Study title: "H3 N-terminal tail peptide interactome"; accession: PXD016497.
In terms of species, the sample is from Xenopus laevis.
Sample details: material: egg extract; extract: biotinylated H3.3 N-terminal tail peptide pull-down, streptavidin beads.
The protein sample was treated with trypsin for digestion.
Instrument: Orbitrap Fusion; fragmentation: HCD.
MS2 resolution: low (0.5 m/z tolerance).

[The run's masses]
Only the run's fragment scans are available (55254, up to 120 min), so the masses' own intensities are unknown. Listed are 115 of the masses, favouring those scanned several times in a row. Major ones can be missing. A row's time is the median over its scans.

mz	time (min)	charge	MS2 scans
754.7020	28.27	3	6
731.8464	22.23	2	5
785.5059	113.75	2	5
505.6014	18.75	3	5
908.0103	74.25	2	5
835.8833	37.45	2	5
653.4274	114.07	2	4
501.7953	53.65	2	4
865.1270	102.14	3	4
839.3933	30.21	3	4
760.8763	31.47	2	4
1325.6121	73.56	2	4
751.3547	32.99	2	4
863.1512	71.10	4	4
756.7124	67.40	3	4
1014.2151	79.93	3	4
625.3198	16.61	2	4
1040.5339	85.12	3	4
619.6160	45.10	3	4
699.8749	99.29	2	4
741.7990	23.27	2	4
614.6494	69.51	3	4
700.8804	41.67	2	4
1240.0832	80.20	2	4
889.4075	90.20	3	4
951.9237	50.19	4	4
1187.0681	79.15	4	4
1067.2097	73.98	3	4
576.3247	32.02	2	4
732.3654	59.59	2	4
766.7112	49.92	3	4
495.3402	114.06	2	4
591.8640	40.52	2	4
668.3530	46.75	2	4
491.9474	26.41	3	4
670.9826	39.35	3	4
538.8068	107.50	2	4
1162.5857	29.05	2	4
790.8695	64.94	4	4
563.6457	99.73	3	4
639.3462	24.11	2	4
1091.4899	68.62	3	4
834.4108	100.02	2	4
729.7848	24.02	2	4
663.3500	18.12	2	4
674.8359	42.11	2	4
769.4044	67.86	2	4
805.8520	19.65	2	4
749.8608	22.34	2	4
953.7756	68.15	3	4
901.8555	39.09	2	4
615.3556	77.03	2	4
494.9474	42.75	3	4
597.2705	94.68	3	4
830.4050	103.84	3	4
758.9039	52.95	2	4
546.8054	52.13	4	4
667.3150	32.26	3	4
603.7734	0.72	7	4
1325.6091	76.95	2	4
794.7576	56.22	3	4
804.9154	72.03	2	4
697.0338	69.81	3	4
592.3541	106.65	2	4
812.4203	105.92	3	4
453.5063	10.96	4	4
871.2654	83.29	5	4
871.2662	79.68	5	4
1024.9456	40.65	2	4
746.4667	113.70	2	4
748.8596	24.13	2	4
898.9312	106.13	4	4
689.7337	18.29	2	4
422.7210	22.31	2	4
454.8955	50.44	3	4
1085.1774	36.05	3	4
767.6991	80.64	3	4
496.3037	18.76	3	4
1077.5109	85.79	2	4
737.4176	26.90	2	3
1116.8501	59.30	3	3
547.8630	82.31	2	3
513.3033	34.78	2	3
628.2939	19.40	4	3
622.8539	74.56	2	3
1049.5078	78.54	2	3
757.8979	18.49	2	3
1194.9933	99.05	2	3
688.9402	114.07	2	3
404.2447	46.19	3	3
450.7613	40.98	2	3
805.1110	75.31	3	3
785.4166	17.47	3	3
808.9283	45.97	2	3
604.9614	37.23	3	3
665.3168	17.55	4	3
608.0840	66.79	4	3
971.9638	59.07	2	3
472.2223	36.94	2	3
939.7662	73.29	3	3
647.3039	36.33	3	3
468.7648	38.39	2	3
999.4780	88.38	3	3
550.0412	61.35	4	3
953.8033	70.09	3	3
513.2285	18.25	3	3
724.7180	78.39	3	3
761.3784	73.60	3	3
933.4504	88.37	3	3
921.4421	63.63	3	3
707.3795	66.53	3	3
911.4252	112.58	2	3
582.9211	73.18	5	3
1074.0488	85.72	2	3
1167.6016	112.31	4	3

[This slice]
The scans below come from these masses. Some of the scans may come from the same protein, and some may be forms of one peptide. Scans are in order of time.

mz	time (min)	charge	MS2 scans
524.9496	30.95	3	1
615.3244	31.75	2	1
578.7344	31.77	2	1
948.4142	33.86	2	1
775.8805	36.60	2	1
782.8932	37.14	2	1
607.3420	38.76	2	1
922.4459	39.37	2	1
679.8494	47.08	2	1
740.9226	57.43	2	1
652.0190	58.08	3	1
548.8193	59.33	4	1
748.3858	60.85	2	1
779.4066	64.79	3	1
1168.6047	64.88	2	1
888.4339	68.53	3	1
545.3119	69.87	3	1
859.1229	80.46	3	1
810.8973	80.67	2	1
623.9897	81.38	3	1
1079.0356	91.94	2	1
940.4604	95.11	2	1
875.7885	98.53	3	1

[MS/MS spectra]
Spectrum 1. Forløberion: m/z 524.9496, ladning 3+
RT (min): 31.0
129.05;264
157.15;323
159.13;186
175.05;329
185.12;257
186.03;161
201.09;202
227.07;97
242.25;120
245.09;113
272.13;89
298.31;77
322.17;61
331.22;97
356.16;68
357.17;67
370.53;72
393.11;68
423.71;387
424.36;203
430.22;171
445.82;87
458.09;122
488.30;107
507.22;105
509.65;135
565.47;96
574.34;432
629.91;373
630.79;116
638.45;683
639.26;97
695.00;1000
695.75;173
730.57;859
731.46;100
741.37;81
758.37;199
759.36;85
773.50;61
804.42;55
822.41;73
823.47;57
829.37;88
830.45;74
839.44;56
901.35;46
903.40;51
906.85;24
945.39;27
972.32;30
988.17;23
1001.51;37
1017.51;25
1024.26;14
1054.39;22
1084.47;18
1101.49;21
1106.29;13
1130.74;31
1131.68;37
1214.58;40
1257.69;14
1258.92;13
Ion assignments: y1 175.05, y3 2+ 201.09, y4 488.30, y7 2+ 423.71, y9 2+ 509.65, y10 2+ 574.34, y11 2+ 638.45, y12 2+ 695.00, y13 2+ 730.57, b2 185.12, b3 298.31, y6-H2O 741.37, y7-NH3 829.37, y9-NH3 1001.51, y10-H2O 2+ 565.47, a2 157.15
Sequences that fit: {"IAIQEGDSRDSIIR": "99%"}
Source protein: Leucine--tRNA ligase, cytoplasmic (lars1.L, Q6AX83)

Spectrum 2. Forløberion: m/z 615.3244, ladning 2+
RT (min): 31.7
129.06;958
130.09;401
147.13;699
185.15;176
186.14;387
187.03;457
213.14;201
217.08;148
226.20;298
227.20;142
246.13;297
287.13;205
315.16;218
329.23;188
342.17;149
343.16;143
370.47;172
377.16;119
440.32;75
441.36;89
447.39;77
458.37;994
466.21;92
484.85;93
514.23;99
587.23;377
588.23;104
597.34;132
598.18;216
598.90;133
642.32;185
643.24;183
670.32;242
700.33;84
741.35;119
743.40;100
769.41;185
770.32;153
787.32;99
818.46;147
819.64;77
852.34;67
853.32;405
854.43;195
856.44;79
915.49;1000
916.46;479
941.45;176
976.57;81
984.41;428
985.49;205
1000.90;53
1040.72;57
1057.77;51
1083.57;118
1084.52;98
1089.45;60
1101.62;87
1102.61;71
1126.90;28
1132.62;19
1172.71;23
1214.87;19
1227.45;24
Ion assignments: y1 147.13, y2 246.13, y3 377.16, y5 587.23, y7 818.46, y8 915.49, y8 2+ 458.37, y10 1101.62, y11 1172.71, b2 129.06, b3 186.14, b4 315.16, b9 853.32, b10 984.41, a4 287.13, b11 or y10-H2O 1083.57, y5 isotope 588.23, y7 isotope 819.64, b9 isotope 854.43, y8 isotope 916.46, b10 isotope 985.49, y10 isotope 1102.61
Sequences that fit: {"GAGEPKCPLMVK": "99%"}
Source protein: Transthyretin (TTR, O46375, Bos taurus), a common contaminant

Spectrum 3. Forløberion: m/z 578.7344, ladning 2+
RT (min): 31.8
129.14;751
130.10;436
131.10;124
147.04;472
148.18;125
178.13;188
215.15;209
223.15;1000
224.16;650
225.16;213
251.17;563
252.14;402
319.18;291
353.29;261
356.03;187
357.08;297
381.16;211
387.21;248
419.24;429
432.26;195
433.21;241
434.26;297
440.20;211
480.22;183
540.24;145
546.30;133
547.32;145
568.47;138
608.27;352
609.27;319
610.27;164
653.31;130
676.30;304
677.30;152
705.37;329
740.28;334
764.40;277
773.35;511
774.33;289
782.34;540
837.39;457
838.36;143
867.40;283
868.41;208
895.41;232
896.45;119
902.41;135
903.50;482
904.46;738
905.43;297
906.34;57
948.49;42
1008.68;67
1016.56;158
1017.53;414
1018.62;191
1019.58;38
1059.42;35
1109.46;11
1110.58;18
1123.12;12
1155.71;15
Ion assignments: y1 147.04, y4 433.21, b2 251.17, b5 540.24, b6 653.31, y1-H2O 129.14, a2 223.15
Sequences that fit: {"M[+15.9949]CSSDIADGNK": "45%", "something unlisted": "55%"}
Source protein: Histamine H2 receptor (hrh2.S, A0A1L8GV34), if the peptide is right

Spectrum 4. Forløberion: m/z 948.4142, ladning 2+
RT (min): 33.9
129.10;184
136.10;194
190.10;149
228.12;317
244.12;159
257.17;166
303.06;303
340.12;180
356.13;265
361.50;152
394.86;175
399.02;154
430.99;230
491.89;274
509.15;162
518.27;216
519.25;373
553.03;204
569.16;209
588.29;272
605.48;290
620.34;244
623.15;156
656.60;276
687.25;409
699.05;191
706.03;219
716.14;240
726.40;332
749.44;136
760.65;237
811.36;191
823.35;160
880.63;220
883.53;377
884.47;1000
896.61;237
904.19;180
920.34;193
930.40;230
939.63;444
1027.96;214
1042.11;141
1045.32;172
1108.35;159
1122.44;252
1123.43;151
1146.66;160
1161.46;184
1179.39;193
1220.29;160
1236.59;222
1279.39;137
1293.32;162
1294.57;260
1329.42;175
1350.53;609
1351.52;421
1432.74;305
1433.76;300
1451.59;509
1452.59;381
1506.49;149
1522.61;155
Ion assignments: y11 1122.44, y12 1179.39, y13 1236.59, y15 1350.53, y16 1451.59, y16 2+ 726.40, y17 1522.61, b4 303.06, y1-H2O 129.10, b3-H2O 228.12, b5-H2O 356.13, a7 518.27, y12-H2O or a16 1161.46, p-H2O 2+ 939.63, y11 isotope 1123.43, y15 isotope 1351.52, y16 isotope 1452.59
Sequences that fit: {"TSGGAATGGGGGGGLMDEMNAK": "90%"}
Source protein: Vasodilator-stimulated phosphoprotein (LOC108700560, A0A8J1LNH7)

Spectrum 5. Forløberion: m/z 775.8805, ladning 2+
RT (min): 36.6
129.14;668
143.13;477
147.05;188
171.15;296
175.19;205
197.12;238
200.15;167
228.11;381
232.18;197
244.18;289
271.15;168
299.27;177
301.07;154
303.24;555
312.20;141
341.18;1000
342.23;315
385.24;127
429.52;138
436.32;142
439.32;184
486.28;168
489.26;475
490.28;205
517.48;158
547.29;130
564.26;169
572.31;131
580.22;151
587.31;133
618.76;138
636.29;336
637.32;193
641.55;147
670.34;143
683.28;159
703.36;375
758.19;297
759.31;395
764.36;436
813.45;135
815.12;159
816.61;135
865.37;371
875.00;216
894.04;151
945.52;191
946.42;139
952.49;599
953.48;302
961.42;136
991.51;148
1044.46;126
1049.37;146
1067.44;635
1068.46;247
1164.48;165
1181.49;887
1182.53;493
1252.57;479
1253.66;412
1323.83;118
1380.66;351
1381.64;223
Ion assignments: y1 175.19, y2 232.18, y3 303.24, y5 489.26, y6 636.29, y7 764.36, y8 865.37, y9 952.49, y10 1067.44, y11 1181.49, y12 1252.57, y14 1380.66, b2 171.15, b3 228.11, b4 299.27, y4-NH3 385.24, y11-NH3 1164.48, b11-H2O 1044.46, a2 143.13, a3 200.15, a4 271.15, y5 isotope 490.28, y9 isotope 953.48, y10 isotope 1068.46, y11 isotope 1182.53, y12 isotope 1253.66, y14 isotope 1381.64
Sequences that fit: {"GIGAANDSTQFSVAGR": "99%"}
Source protein: Supervillin isoform X1 (LOC108719847, A0A8J1L1B5)

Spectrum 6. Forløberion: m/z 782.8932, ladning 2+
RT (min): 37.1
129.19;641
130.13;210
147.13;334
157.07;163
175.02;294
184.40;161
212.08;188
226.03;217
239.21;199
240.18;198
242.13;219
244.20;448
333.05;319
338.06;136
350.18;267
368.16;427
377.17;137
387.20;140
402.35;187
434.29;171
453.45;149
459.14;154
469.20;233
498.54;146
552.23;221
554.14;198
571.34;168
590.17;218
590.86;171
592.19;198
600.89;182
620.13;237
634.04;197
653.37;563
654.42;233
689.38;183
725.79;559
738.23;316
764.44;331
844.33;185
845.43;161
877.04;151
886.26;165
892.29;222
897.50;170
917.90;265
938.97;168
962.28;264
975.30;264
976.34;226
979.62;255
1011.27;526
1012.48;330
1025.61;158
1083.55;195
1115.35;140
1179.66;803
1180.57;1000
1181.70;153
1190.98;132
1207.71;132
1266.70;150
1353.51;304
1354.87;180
Ion assignments: y1 147.13, y2 244.20, y4 469.20, y6 653.37, y8 897.50, y12 1179.66, y13 1266.70, y13 2+ 634.04, y14 1353.51, y15 2+ 725.79, b3 212.08, b7 554.14, y1-H2O 129.19, b5-H2O 368.16, y6 isotope 654.42
Sequences that fit: {"GGPSSPAGGLMPSPQPK": "99%"}
Source protein: Nucleoporin NUP188 (nup188.S, A0A1L8F1N1)

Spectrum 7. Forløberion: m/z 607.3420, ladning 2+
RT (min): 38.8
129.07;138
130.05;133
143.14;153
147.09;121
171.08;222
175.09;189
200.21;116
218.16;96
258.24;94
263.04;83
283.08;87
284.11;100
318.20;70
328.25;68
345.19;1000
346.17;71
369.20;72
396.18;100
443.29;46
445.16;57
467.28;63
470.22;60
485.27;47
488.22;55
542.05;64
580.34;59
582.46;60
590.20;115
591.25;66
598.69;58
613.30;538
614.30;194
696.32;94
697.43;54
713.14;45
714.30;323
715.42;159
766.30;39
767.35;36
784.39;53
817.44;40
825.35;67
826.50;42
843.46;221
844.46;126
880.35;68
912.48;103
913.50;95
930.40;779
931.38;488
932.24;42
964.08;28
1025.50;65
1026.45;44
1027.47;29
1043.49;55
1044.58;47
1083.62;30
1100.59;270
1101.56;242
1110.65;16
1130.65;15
Ion assignments: y1 147.09, y2 218.16, y4 445.16, y6 613.30, y7 714.30, y8 843.46, y9 930.40, y10 1043.49, y11 1100.59, b2 171.08, b3 284.11, y1-H2O 129.07, y7-H2O 696.32, y8-H2O 825.35, y9-H2O 912.48, y10-H2O 1025.50, y11-NH3 1083.62, a2 143.14, y6 isotope 614.30, y7 isotope 715.42, y8 isotope 844.46, y9 isotope 931.38
Sequences that fit: {"IGISETPANLAK": "99%"}
Source protein: Phenylalanine--tRNA ligase beta subunit (farsb.L, Q7T0M8)

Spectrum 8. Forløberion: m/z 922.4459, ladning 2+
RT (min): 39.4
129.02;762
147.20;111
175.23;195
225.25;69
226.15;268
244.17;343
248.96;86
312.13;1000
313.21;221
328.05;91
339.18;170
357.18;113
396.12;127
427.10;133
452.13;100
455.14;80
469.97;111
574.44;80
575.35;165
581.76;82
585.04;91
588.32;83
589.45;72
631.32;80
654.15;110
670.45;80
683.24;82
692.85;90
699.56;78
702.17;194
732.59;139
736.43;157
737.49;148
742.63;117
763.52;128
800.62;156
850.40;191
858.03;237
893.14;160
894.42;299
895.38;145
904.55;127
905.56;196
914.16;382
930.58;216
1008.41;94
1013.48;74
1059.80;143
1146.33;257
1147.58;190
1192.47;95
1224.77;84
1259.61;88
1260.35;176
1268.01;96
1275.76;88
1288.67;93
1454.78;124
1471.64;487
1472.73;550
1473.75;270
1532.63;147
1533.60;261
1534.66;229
Ion assignments: y1 175.23, y2 312.13, y3 427.10, y5 702.17, y7 930.58, y9 1146.33, y10 1259.61, y12 1471.64, y12 2+ 736.43, y13 2+ 800.62, y14 2+ 858.03, b4 469.97, b5 585.04, b9 1013.48, b13 1532.63, b4-H2O 452.13, a6 670.45, y12 isotope 1472.73
Sequences that fit: {"[+42.0106]-SDKPDLSEVEKFDHR": "99%"}
Source protein: Uncharacterized protein (XELAEV_18038530mg, A0A974H7I9)

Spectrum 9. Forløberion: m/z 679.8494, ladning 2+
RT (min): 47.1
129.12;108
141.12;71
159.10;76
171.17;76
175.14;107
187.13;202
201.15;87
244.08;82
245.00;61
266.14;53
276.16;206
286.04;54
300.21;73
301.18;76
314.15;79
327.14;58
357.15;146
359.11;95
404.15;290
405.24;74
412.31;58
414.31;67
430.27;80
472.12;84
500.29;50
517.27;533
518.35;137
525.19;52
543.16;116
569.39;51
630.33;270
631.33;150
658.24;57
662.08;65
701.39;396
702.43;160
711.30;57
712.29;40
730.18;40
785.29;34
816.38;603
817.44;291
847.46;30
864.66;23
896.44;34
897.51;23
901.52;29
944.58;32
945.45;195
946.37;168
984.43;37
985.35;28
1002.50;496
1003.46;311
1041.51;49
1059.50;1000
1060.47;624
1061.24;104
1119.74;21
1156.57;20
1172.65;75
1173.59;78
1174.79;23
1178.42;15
Ion assignments: y1 175.14, y2 276.16, y3 404.15, y4 517.27, y5 630.33, y6 701.39, y7 816.38, y8 945.45, y9 1002.50, y10 1059.50, y11 1172.65, b2 187.13, b3 300.21, b4 357.15, b5 414.31, b6 543.16, b7 658.24, y4-NH3 500.29, y9-H2O 984.43, y10-H2O 1041.51, b6-H2O 525.19, b8-H2O 711.30, a2 159.10, a12 1156.57, y3 isotope 405.24, y4 isotope 518.35, y6 isotope 702.43, y7 isotope 817.44, y9-H2O isotope 985.35, y9 isotope 1003.46, y10 isotope 1060.47
Sequences that fit: {"ADLGGEDAILQTR": "99%"}
Source protein: Ubiquitin-like-conjugating enzyme ATG3 (atg3.L, A0A8J1M8M3)

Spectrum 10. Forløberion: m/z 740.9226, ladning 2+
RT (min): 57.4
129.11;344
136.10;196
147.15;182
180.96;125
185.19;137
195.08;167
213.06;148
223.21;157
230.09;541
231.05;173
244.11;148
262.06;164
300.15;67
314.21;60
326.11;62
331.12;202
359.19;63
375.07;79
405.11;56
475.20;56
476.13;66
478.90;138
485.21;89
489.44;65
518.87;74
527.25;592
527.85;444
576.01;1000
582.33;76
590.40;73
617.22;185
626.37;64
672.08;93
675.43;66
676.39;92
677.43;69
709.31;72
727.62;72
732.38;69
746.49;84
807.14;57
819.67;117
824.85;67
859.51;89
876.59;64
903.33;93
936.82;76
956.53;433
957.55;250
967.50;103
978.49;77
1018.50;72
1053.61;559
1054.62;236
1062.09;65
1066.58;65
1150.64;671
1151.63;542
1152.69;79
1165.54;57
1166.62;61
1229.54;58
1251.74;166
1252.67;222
Ion assignments: y1 147.15, y4 475.20, y6 675.43, y7 746.49, y8 859.51, y9 956.53, y9 2+ 478.90, y10 1053.61, y10 2+ 527.25, y11 1150.64, y11 2+ 576.01, y12 1251.74, y12 2+ 626.37, b2 230.09, b3 331.12, y1-H2O 129.11, b2-NH3 213.06, b3-NH3 314.21, a10 978.49, y9 isotope 957.55, y10 isotope 1054.62, y11 isotope 1151.63
Sequences that fit: {"TQTPPPLASLNITK": "99%"}
Source protein: Protein LSM12 (lsm12, Q6GP89)

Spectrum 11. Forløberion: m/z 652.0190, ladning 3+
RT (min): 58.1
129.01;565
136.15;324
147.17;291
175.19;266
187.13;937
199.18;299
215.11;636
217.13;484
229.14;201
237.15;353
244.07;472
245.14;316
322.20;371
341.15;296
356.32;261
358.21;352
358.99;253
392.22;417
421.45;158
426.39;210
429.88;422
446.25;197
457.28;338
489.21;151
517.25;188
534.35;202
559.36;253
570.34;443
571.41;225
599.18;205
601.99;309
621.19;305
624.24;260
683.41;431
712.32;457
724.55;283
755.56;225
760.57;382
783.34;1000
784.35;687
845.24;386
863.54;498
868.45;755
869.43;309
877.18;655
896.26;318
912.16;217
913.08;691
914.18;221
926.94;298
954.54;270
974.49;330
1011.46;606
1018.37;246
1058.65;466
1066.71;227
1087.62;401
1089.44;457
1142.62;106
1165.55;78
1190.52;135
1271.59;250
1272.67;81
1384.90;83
Ion assignments: y1 147.17, y2 244.07, y3 358.21, y4 457.28, y4 2+ 229.14, y5 570.34, y6 683.41, y9 1058.65, b6 712.32, b7 783.34, b7 2+ 392.22, b9 1011.46, b10 1142.62, b11 1271.59, y3-NH3 341.15, y1-H2O or a1 129.01, b11 isotope 1272.67
Sequences that fit: {"RLQEANAIDMEIIVNPK": "99%"}
Source protein: UTP--glucose-1-phosphate uridylyltransferase (XELAEV_18026509mg, A0A974CVQ8)

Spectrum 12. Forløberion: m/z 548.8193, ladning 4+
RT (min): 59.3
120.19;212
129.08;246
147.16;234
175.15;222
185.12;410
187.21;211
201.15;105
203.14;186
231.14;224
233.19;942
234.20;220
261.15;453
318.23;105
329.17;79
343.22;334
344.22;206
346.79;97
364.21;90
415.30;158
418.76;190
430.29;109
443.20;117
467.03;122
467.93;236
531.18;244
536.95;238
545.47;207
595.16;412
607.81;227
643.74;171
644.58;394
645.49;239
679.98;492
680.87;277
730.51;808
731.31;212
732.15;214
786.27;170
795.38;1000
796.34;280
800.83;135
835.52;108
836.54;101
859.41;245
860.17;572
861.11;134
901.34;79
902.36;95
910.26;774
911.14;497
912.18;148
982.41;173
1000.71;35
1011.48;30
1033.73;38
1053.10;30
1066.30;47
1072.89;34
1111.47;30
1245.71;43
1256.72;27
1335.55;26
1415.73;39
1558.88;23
Ion assignments: y1 175.15, y8 2+ 418.76, y10 2+ 545.47, y10 3+ 364.21, y11 2+ 595.16, y12 2+ 644.58, y12 3+ 430.29, y13 2+ 679.98, y14 2+ 730.51, y15 2+ 795.38, y17 2+ 910.26, b2 261.15, b19-H2O 2+ 1000.71, a2 233.19, F immonium 120.19
Sequences that fit: {"LFITEETAVVRPHAVAAVLR": "99%"}
Source protein: Phenylalanine--tRNA ligase beta subunit (farsb.L, Q7T0M8)

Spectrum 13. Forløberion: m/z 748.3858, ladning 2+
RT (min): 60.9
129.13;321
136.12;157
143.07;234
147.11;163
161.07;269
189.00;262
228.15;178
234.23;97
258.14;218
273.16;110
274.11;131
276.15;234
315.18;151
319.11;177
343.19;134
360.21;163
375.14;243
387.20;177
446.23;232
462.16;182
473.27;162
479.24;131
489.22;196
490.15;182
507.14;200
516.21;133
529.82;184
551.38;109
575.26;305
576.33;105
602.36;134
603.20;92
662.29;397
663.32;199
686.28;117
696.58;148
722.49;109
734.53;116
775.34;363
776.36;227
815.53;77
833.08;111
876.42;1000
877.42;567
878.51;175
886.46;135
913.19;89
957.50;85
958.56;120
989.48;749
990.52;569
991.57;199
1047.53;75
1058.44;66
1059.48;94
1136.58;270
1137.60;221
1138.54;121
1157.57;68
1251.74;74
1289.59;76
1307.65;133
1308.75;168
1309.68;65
Ion assignments: y1 147.11, y2 276.15, y3 375.14, y4 446.23, y5 575.26, y6 662.29, y7 775.34, y8 876.42, y9 989.48, y10 1136.58, y12 1307.65, b2 189.00, b4 360.21, b5 507.14, y1-H2O 129.13, y2-H2O 258.14, y12-H2O 1289.59, b3-H2O 228.15, b4-NH3 343.19, b5-H2O 489.22, a2 161.07, a5 479.24, y5 isotope 576.33, y6 isotope 663.32, y7 isotope 776.36, y8 isotope 877.42, y9 isotope 990.52, y10 isotope 1137.60
Sequences that fit: {"STGNFLTLSEAVEK": "99%"}
Source protein: Leucine--tRNA ligase, cytoplasmic (lars1.L, Q6AX83)

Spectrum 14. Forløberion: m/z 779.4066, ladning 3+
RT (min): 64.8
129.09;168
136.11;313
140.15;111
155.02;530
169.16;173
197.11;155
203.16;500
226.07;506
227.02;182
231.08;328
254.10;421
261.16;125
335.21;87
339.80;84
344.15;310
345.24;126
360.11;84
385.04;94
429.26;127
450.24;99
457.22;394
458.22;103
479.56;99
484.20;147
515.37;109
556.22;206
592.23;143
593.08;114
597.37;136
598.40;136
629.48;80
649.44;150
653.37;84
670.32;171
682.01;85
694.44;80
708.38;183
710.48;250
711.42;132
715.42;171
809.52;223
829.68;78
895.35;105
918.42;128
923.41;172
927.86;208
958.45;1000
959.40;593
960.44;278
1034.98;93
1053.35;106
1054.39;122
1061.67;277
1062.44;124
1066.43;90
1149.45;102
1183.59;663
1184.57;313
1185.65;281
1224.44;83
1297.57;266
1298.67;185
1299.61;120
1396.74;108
Ion assignments: y3 335.21, y9 958.45, y11 1183.59, y11 2+ 592.23, y12 1297.57, y12 2+ 649.44, y13 1396.74, y20 2+ 1053.35, b2 231.08, b4 385.04, b5 484.20, b18 2+ 927.86, y1-H2O 129.09, a2 203.16, y9 isotope 959.40, y11 isotope 1184.57, y12 isotope 1298.67
Sequences that fit: {"TEPGVPVFLVNPQPANGHFSTK": "90%"}
Source protein: Leucine--tRNA ligase, cytoplasmic (lars1.L, Q6AX83)

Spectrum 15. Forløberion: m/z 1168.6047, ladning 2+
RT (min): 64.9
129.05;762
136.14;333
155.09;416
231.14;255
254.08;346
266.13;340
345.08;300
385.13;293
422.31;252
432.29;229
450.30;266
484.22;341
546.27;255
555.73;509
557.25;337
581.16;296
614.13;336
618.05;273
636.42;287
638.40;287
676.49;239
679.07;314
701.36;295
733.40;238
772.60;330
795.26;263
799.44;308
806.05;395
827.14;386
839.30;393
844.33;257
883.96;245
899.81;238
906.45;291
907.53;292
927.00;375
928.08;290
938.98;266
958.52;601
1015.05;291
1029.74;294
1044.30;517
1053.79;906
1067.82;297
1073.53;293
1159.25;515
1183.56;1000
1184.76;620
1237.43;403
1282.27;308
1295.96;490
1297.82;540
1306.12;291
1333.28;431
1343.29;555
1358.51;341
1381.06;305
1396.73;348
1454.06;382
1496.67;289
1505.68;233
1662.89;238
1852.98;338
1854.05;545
Same neutral mass as scan 14, in a different charge state and at about the same time. Shared peaks include that scan's b2, b4, b5, y9, y11, y12, y13 and y20 2+.
Ion assignments: y6 676.49, y9 958.52, y11 1183.56, y12 1297.82, y13 1396.73, y17 1852.98, y17 2+ 927.00, y20 2+ 1053.79, b2 231.14, b4 385.13, b5 484.22, b6 581.16, y1-H2O 129.05, y8-NH3 844.33, a8 799.44, y11 isotope 1184.76
Sequences that fit: {"TEPGVPVFLVNPQPANGHFSTK": "99%"}
Source protein: Leucine--tRNA ligase, cytoplasmic (lars1.L, Q6AX83)

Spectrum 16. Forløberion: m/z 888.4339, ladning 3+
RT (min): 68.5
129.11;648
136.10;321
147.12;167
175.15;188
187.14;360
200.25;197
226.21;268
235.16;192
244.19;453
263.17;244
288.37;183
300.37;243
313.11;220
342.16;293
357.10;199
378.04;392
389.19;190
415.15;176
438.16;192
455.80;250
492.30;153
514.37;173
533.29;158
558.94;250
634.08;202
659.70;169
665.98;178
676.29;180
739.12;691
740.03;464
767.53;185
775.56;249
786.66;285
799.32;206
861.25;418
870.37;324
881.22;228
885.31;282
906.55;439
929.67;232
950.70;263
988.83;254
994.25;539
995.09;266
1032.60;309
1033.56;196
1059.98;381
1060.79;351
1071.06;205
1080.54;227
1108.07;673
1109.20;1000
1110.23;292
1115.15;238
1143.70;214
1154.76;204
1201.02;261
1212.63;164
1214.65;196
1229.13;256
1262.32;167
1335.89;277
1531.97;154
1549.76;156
Ion assignments: y1 147.12, y14 1549.76, y14 2+ 775.56, y20 2+ 1059.98, y21 2+ 1108.07, y21 3+ 739.12, y22 2+ 1143.70, y23 2+ 1201.02, b2 263.17, b3 378.04, b13 2+ 659.70, b21 2+ 1109.20, y1-H2O 129.11, b23-H2O 2+ 1214.65, a2 235.16
Sequences that fit: {"MMDAPPSATVIFGGDTNLRDQEVAK": "90%"}
Source protein: Tyrosyl-DNA phosphodiesterase 2 (tdp2, A5D8M0)

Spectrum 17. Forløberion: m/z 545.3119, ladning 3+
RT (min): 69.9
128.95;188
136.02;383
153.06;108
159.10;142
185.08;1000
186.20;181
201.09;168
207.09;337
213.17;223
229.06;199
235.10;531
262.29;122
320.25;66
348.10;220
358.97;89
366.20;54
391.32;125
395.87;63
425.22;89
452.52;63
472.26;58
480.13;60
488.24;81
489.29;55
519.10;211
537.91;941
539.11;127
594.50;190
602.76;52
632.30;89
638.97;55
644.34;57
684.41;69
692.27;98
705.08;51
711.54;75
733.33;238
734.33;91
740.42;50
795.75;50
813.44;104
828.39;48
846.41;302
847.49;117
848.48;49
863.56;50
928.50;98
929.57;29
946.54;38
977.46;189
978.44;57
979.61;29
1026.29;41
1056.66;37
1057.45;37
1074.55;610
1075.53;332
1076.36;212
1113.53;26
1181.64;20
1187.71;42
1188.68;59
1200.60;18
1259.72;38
Ion assignments: y2 262.29, y4 519.10, y5 632.30, y6 733.33, y7 846.41, y8 977.46, y9 1074.55, y9 2+ 537.91, y9 3+ 358.97, y10 1187.71, y10 2+ 594.50, y12 2+ 711.54, b2 213.17, y7-H2O 828.39, a2 185.08, a3 348.10, Y immonium 136.02, y6 isotope 734.33, y7 isotope 847.49, y8 isotope 978.44, y9 isotope 1075.53
Sequences that fit: {"VIYALPMLTIKEDK": "99%"}
Source protein: Leucine--tRNA ligase, cytoplasmic (lars1.L, Q6AX83)

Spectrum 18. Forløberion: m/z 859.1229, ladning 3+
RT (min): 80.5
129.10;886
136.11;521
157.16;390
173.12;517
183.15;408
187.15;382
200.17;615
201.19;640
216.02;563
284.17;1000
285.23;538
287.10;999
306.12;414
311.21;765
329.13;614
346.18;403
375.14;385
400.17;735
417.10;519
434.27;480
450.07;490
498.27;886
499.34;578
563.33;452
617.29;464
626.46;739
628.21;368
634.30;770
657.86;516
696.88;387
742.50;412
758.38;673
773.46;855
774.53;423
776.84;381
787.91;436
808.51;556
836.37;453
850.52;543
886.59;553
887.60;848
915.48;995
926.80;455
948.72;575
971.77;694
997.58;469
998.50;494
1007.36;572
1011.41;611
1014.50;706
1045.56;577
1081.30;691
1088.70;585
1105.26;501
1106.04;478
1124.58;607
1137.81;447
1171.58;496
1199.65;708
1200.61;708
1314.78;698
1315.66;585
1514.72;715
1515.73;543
Ion assignments: y2 284.17, y4 498.27, y5 626.46, y6 773.46, y7 886.59, y8 1014.50, y10 1199.65, y11 1314.78, y13 1514.72, y13 2+ 758.38, y17 2+ 915.48, y18 2+ 971.77, y19 2+ 1007.36, y20 2+ 1088.70, b2 201.19, b3 329.13, b4 400.17, b5 563.33, b6 634.30, y1-H2O 129.10, b3-H2O 311.21, a2 173.12, y15 2+ or b17-H2O 2+ 836.37, Y immonium 136.11, y6 isotope 774.53, y11 isotope 1315.66, y13 isotope 1515.73
Sequences that fit: {"LSQAYAISAGVSLDGQQLFQTIHK": "99%"}
Source protein: Protein LSM12 (lsm12, Q6GP89)

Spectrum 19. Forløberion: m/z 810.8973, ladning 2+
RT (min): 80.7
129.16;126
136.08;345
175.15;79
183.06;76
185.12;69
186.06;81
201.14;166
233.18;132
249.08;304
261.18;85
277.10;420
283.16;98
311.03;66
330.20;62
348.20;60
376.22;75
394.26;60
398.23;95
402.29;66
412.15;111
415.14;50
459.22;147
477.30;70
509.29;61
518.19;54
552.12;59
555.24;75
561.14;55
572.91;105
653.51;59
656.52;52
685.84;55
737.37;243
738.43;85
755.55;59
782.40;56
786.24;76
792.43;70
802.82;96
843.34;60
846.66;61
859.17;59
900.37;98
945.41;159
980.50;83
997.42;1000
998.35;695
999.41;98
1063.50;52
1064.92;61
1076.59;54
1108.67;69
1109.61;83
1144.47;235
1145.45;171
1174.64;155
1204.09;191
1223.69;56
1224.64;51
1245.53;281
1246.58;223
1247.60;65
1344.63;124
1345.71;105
Ion assignments: y1 175.15, y6 737.37, y7 900.37, y8 997.42, y9 1144.47, y9 2+ 572.91, y10 1245.53, y11 1344.63, b2 277.10, b3 376.22, a2 249.08, a3 348.20, b4-H2O or y4-H2O 459.22, p-NH3 2+ 802.82, y6 isotope 738.43, y8 isotope 998.35, y9 isotope 1145.45, y10 isotope 1246.58, y11 isotope 1345.71
Sequences that fit: {"YLVTFPYPYMNGR": "99%"}
Source protein: Leucine--tRNA ligase, cytoplasmic (lars1.L, Q6AX83)

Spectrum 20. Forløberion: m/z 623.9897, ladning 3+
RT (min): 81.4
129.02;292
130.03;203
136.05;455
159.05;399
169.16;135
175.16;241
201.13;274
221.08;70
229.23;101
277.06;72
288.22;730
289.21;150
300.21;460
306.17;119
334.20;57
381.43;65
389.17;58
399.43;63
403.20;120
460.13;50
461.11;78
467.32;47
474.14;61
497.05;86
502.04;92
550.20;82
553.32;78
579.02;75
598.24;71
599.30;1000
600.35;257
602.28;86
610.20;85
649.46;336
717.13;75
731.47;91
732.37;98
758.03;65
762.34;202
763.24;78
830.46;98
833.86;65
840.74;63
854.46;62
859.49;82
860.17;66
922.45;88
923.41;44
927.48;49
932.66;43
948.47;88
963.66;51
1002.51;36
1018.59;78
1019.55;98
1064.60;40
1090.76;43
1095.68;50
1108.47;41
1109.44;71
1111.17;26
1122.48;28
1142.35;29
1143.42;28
Ion assignments: y1 175.16, y2 288.22, y3 403.20, y5 599.30, y5 2+ 300.21, y6 762.34, y7 948.47, y8 1095.68, b7 922.45, b8 1108.47, Y immonium 136.05, W immonium 159.05, y5 isotope 600.35, y6 isotope 763.24, b7 isotope 923.41
Sequences that fit: {"LKQEFEFWYPVDLR": "99%"}
Source protein: Leucine--tRNA ligase, cytoplasmic (lars1.L, Q6AX83)

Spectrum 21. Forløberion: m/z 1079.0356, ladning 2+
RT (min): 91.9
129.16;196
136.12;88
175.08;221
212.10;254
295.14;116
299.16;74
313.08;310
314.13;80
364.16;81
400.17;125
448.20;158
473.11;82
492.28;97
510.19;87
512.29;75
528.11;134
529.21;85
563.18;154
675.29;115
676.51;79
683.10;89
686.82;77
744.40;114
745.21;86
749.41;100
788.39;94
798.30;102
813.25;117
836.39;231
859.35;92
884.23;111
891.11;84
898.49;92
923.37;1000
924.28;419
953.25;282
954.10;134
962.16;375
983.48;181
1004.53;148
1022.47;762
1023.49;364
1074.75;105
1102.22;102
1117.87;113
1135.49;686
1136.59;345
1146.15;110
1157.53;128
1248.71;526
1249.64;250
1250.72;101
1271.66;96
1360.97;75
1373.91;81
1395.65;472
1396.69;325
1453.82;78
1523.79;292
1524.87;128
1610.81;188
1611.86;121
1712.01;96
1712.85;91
Ion assignments: y1 175.08, y4 448.20, y5 563.18, y6 749.41, y7 836.39, y8 923.37, y9 1022.47, y10 1135.49, y11 1248.71, y12 1395.65, y13 1523.79, y14 1610.81, y17 2+ 962.16, b7-H2O 744.40, b9-H2O or y9-H2O 1004.53, y8 isotope 924.28, y9 isotope 1023.49, y10 isotope 1136.59, y11 isotope 1249.64, y12 isotope 1396.69, y13 isotope 1524.87, y14 isotope 1611.86
Sequences that fit: {"FSPNTSQFLLVSSWDSSVR": "99%"}
Source protein: Mitotic checkpoint protein BUB3 (bub3, Q9YGY3)

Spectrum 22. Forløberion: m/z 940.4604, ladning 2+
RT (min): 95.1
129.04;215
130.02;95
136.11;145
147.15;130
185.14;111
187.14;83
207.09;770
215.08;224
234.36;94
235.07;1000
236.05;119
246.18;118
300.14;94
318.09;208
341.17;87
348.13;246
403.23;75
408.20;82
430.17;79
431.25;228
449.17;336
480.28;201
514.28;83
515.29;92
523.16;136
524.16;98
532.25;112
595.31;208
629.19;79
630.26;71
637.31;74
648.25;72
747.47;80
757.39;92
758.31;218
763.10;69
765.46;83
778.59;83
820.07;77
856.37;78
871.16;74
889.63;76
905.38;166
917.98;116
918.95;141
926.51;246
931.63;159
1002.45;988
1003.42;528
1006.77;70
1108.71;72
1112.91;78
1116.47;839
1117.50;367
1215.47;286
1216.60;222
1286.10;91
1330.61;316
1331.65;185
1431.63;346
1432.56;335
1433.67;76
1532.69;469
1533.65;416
Ion assignments: y1 147.15, y2 246.18, y4 480.28, y5 595.31, y6 758.31, y7 905.38, y8 1002.45, y9 1116.47, y10 1215.47, y11 1330.61, y12 1431.63, y13 1532.69, b2 235.07, b3 348.13, b4 449.17, y1-H2O 129.04, b4-H2O 431.25, b5-H2O 532.25, b6-NH3 648.25, a2 207.09, a6 637.31, p-H2O 2+ 931.63, Y immonium 136.11, y8 isotope 1003.42, y9 isotope 1117.50, y10 isotope 1216.60, y11 isotope 1331.65, y12 isotope 1432.56, y13 isotope 1533.65
Sequences that fit: {"SFITTDVNPFYDSFVK": "99%"}
Source protein: Leucine--tRNA ligase, cytoplasmic (lars1.L, Q6AX83)

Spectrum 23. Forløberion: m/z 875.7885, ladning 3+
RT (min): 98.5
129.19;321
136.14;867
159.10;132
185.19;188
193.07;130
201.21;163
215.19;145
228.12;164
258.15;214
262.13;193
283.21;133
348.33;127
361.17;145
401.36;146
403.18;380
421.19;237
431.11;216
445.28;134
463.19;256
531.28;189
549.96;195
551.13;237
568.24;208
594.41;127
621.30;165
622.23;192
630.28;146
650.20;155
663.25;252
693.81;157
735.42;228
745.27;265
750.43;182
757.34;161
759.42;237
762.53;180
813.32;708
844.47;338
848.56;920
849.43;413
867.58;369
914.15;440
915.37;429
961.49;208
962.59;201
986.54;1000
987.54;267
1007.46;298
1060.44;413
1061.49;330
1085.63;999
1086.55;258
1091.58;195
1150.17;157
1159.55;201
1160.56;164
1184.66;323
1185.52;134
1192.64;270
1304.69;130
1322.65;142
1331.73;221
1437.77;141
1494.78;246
Ion assignments: y4 531.28, y5 630.28, y6 759.42, y9 1060.44, y10 1159.55, y11 1322.65, y12 1437.77, b6 622.23, b7 735.42, b8 848.56, b9 961.49, Y immonium 136.14, b8 isotope 849.43, y9 isotope 1061.49, y10 isotope 1160.56
Sequences that fit: {"ANHADILLLNLDYVSDVEVINER": "99%"}
Source protein: Protein LSM12 (lsm12, Q6GP89)

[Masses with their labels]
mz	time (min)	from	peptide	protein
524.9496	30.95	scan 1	IAIQEGDSRDSIIR	lars1.L
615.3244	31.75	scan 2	GAGEPKCPLMVK	TTR of Bos taurus, a contaminant
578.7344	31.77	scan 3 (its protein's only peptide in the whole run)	M[+15.9949]CSSDIADGNK (only a guess)	hrh2.S, if the peptide is right (rests on one peptide)
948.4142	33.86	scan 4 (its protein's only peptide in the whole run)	TSGGAATGGGGGGGLMDEMNAK	Vasodilator-stimulated phosphoprotein (A0A8J1LNH7) (rests on one peptide)
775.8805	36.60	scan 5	GIGAANDSTQFSVAGR	Supervillin isoform X1 (A0A8J1L1B5)
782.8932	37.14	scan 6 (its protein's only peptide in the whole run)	GGPSSPAGGLMPSPQPK	nup188.S (rests on one peptide)
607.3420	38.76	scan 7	IGISETPANLAK	farsb.L
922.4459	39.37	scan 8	[+42.0106]-SDKPDLSEVEKFDHR	Uncharacterized protein (A0A974H7I9)
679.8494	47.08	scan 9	ADLGGEDAILQTR	atg3.L
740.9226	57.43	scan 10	TQTPPPLASLNITK	lsm12
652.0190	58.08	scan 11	RLQEANAIDMEIIVNPK	UTP--glucose-1-phosphate uridylyltransferase (A0A974CVQ8)
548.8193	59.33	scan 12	LFITEETAVVRPHAVAAVLR	farsb.L
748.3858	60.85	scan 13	STGNFLTLSEAVEK	lars1.L
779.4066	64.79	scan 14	TEPGVPVFLVNPQPANGHFSTK	lars1.L
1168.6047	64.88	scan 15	TEPGVPVFLVNPQPANGHFSTK	lars1.L
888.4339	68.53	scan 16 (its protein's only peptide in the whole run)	MMDAPPSATVIFGGDTNLRDQEVAK	tdp2 (rests on one peptide)
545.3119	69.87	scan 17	VIYALPMLTIKEDK	lars1.L
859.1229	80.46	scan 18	LSQAYAISAGVSLDGQQLFQTIHK	lsm12
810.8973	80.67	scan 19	YLVTFPYPYMNGR	lars1.L
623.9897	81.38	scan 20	LKQEFEFWYPVDLR	lars1.L
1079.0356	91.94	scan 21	FSPNTSQFLLVSSWDSSVR	bub3
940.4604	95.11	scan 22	SFITTDVNPFYDSFVK	lars1.L
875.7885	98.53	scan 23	ANHADILLLNLDYVSDVEVINER	lsm12

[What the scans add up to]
- Scans 1, 13, 14, 15, 17, 19, 20 and 22: 7 peptides of Leucine--tRNA ligase, cytoplasmic (lars1.L, Q6AX83). These scans cover residues 46-58, 206-221, 373-386, 660-673, 722-735 and 1065-1100 of its 1178 residues.
- Scans 7 and 12: 2 peptides of Phenylalanine--tRNA ligase beta subunit (farsb.L, Q7T0M8). These scans cover residues 109-128 and 319-330 of its 588 residues.
- Scans 10, 18 and 23: 3 peptides of Protein LSM12 (lsm12, Q6GP89). These scans cover residues 49-85 and 98-121 of its 194 residues.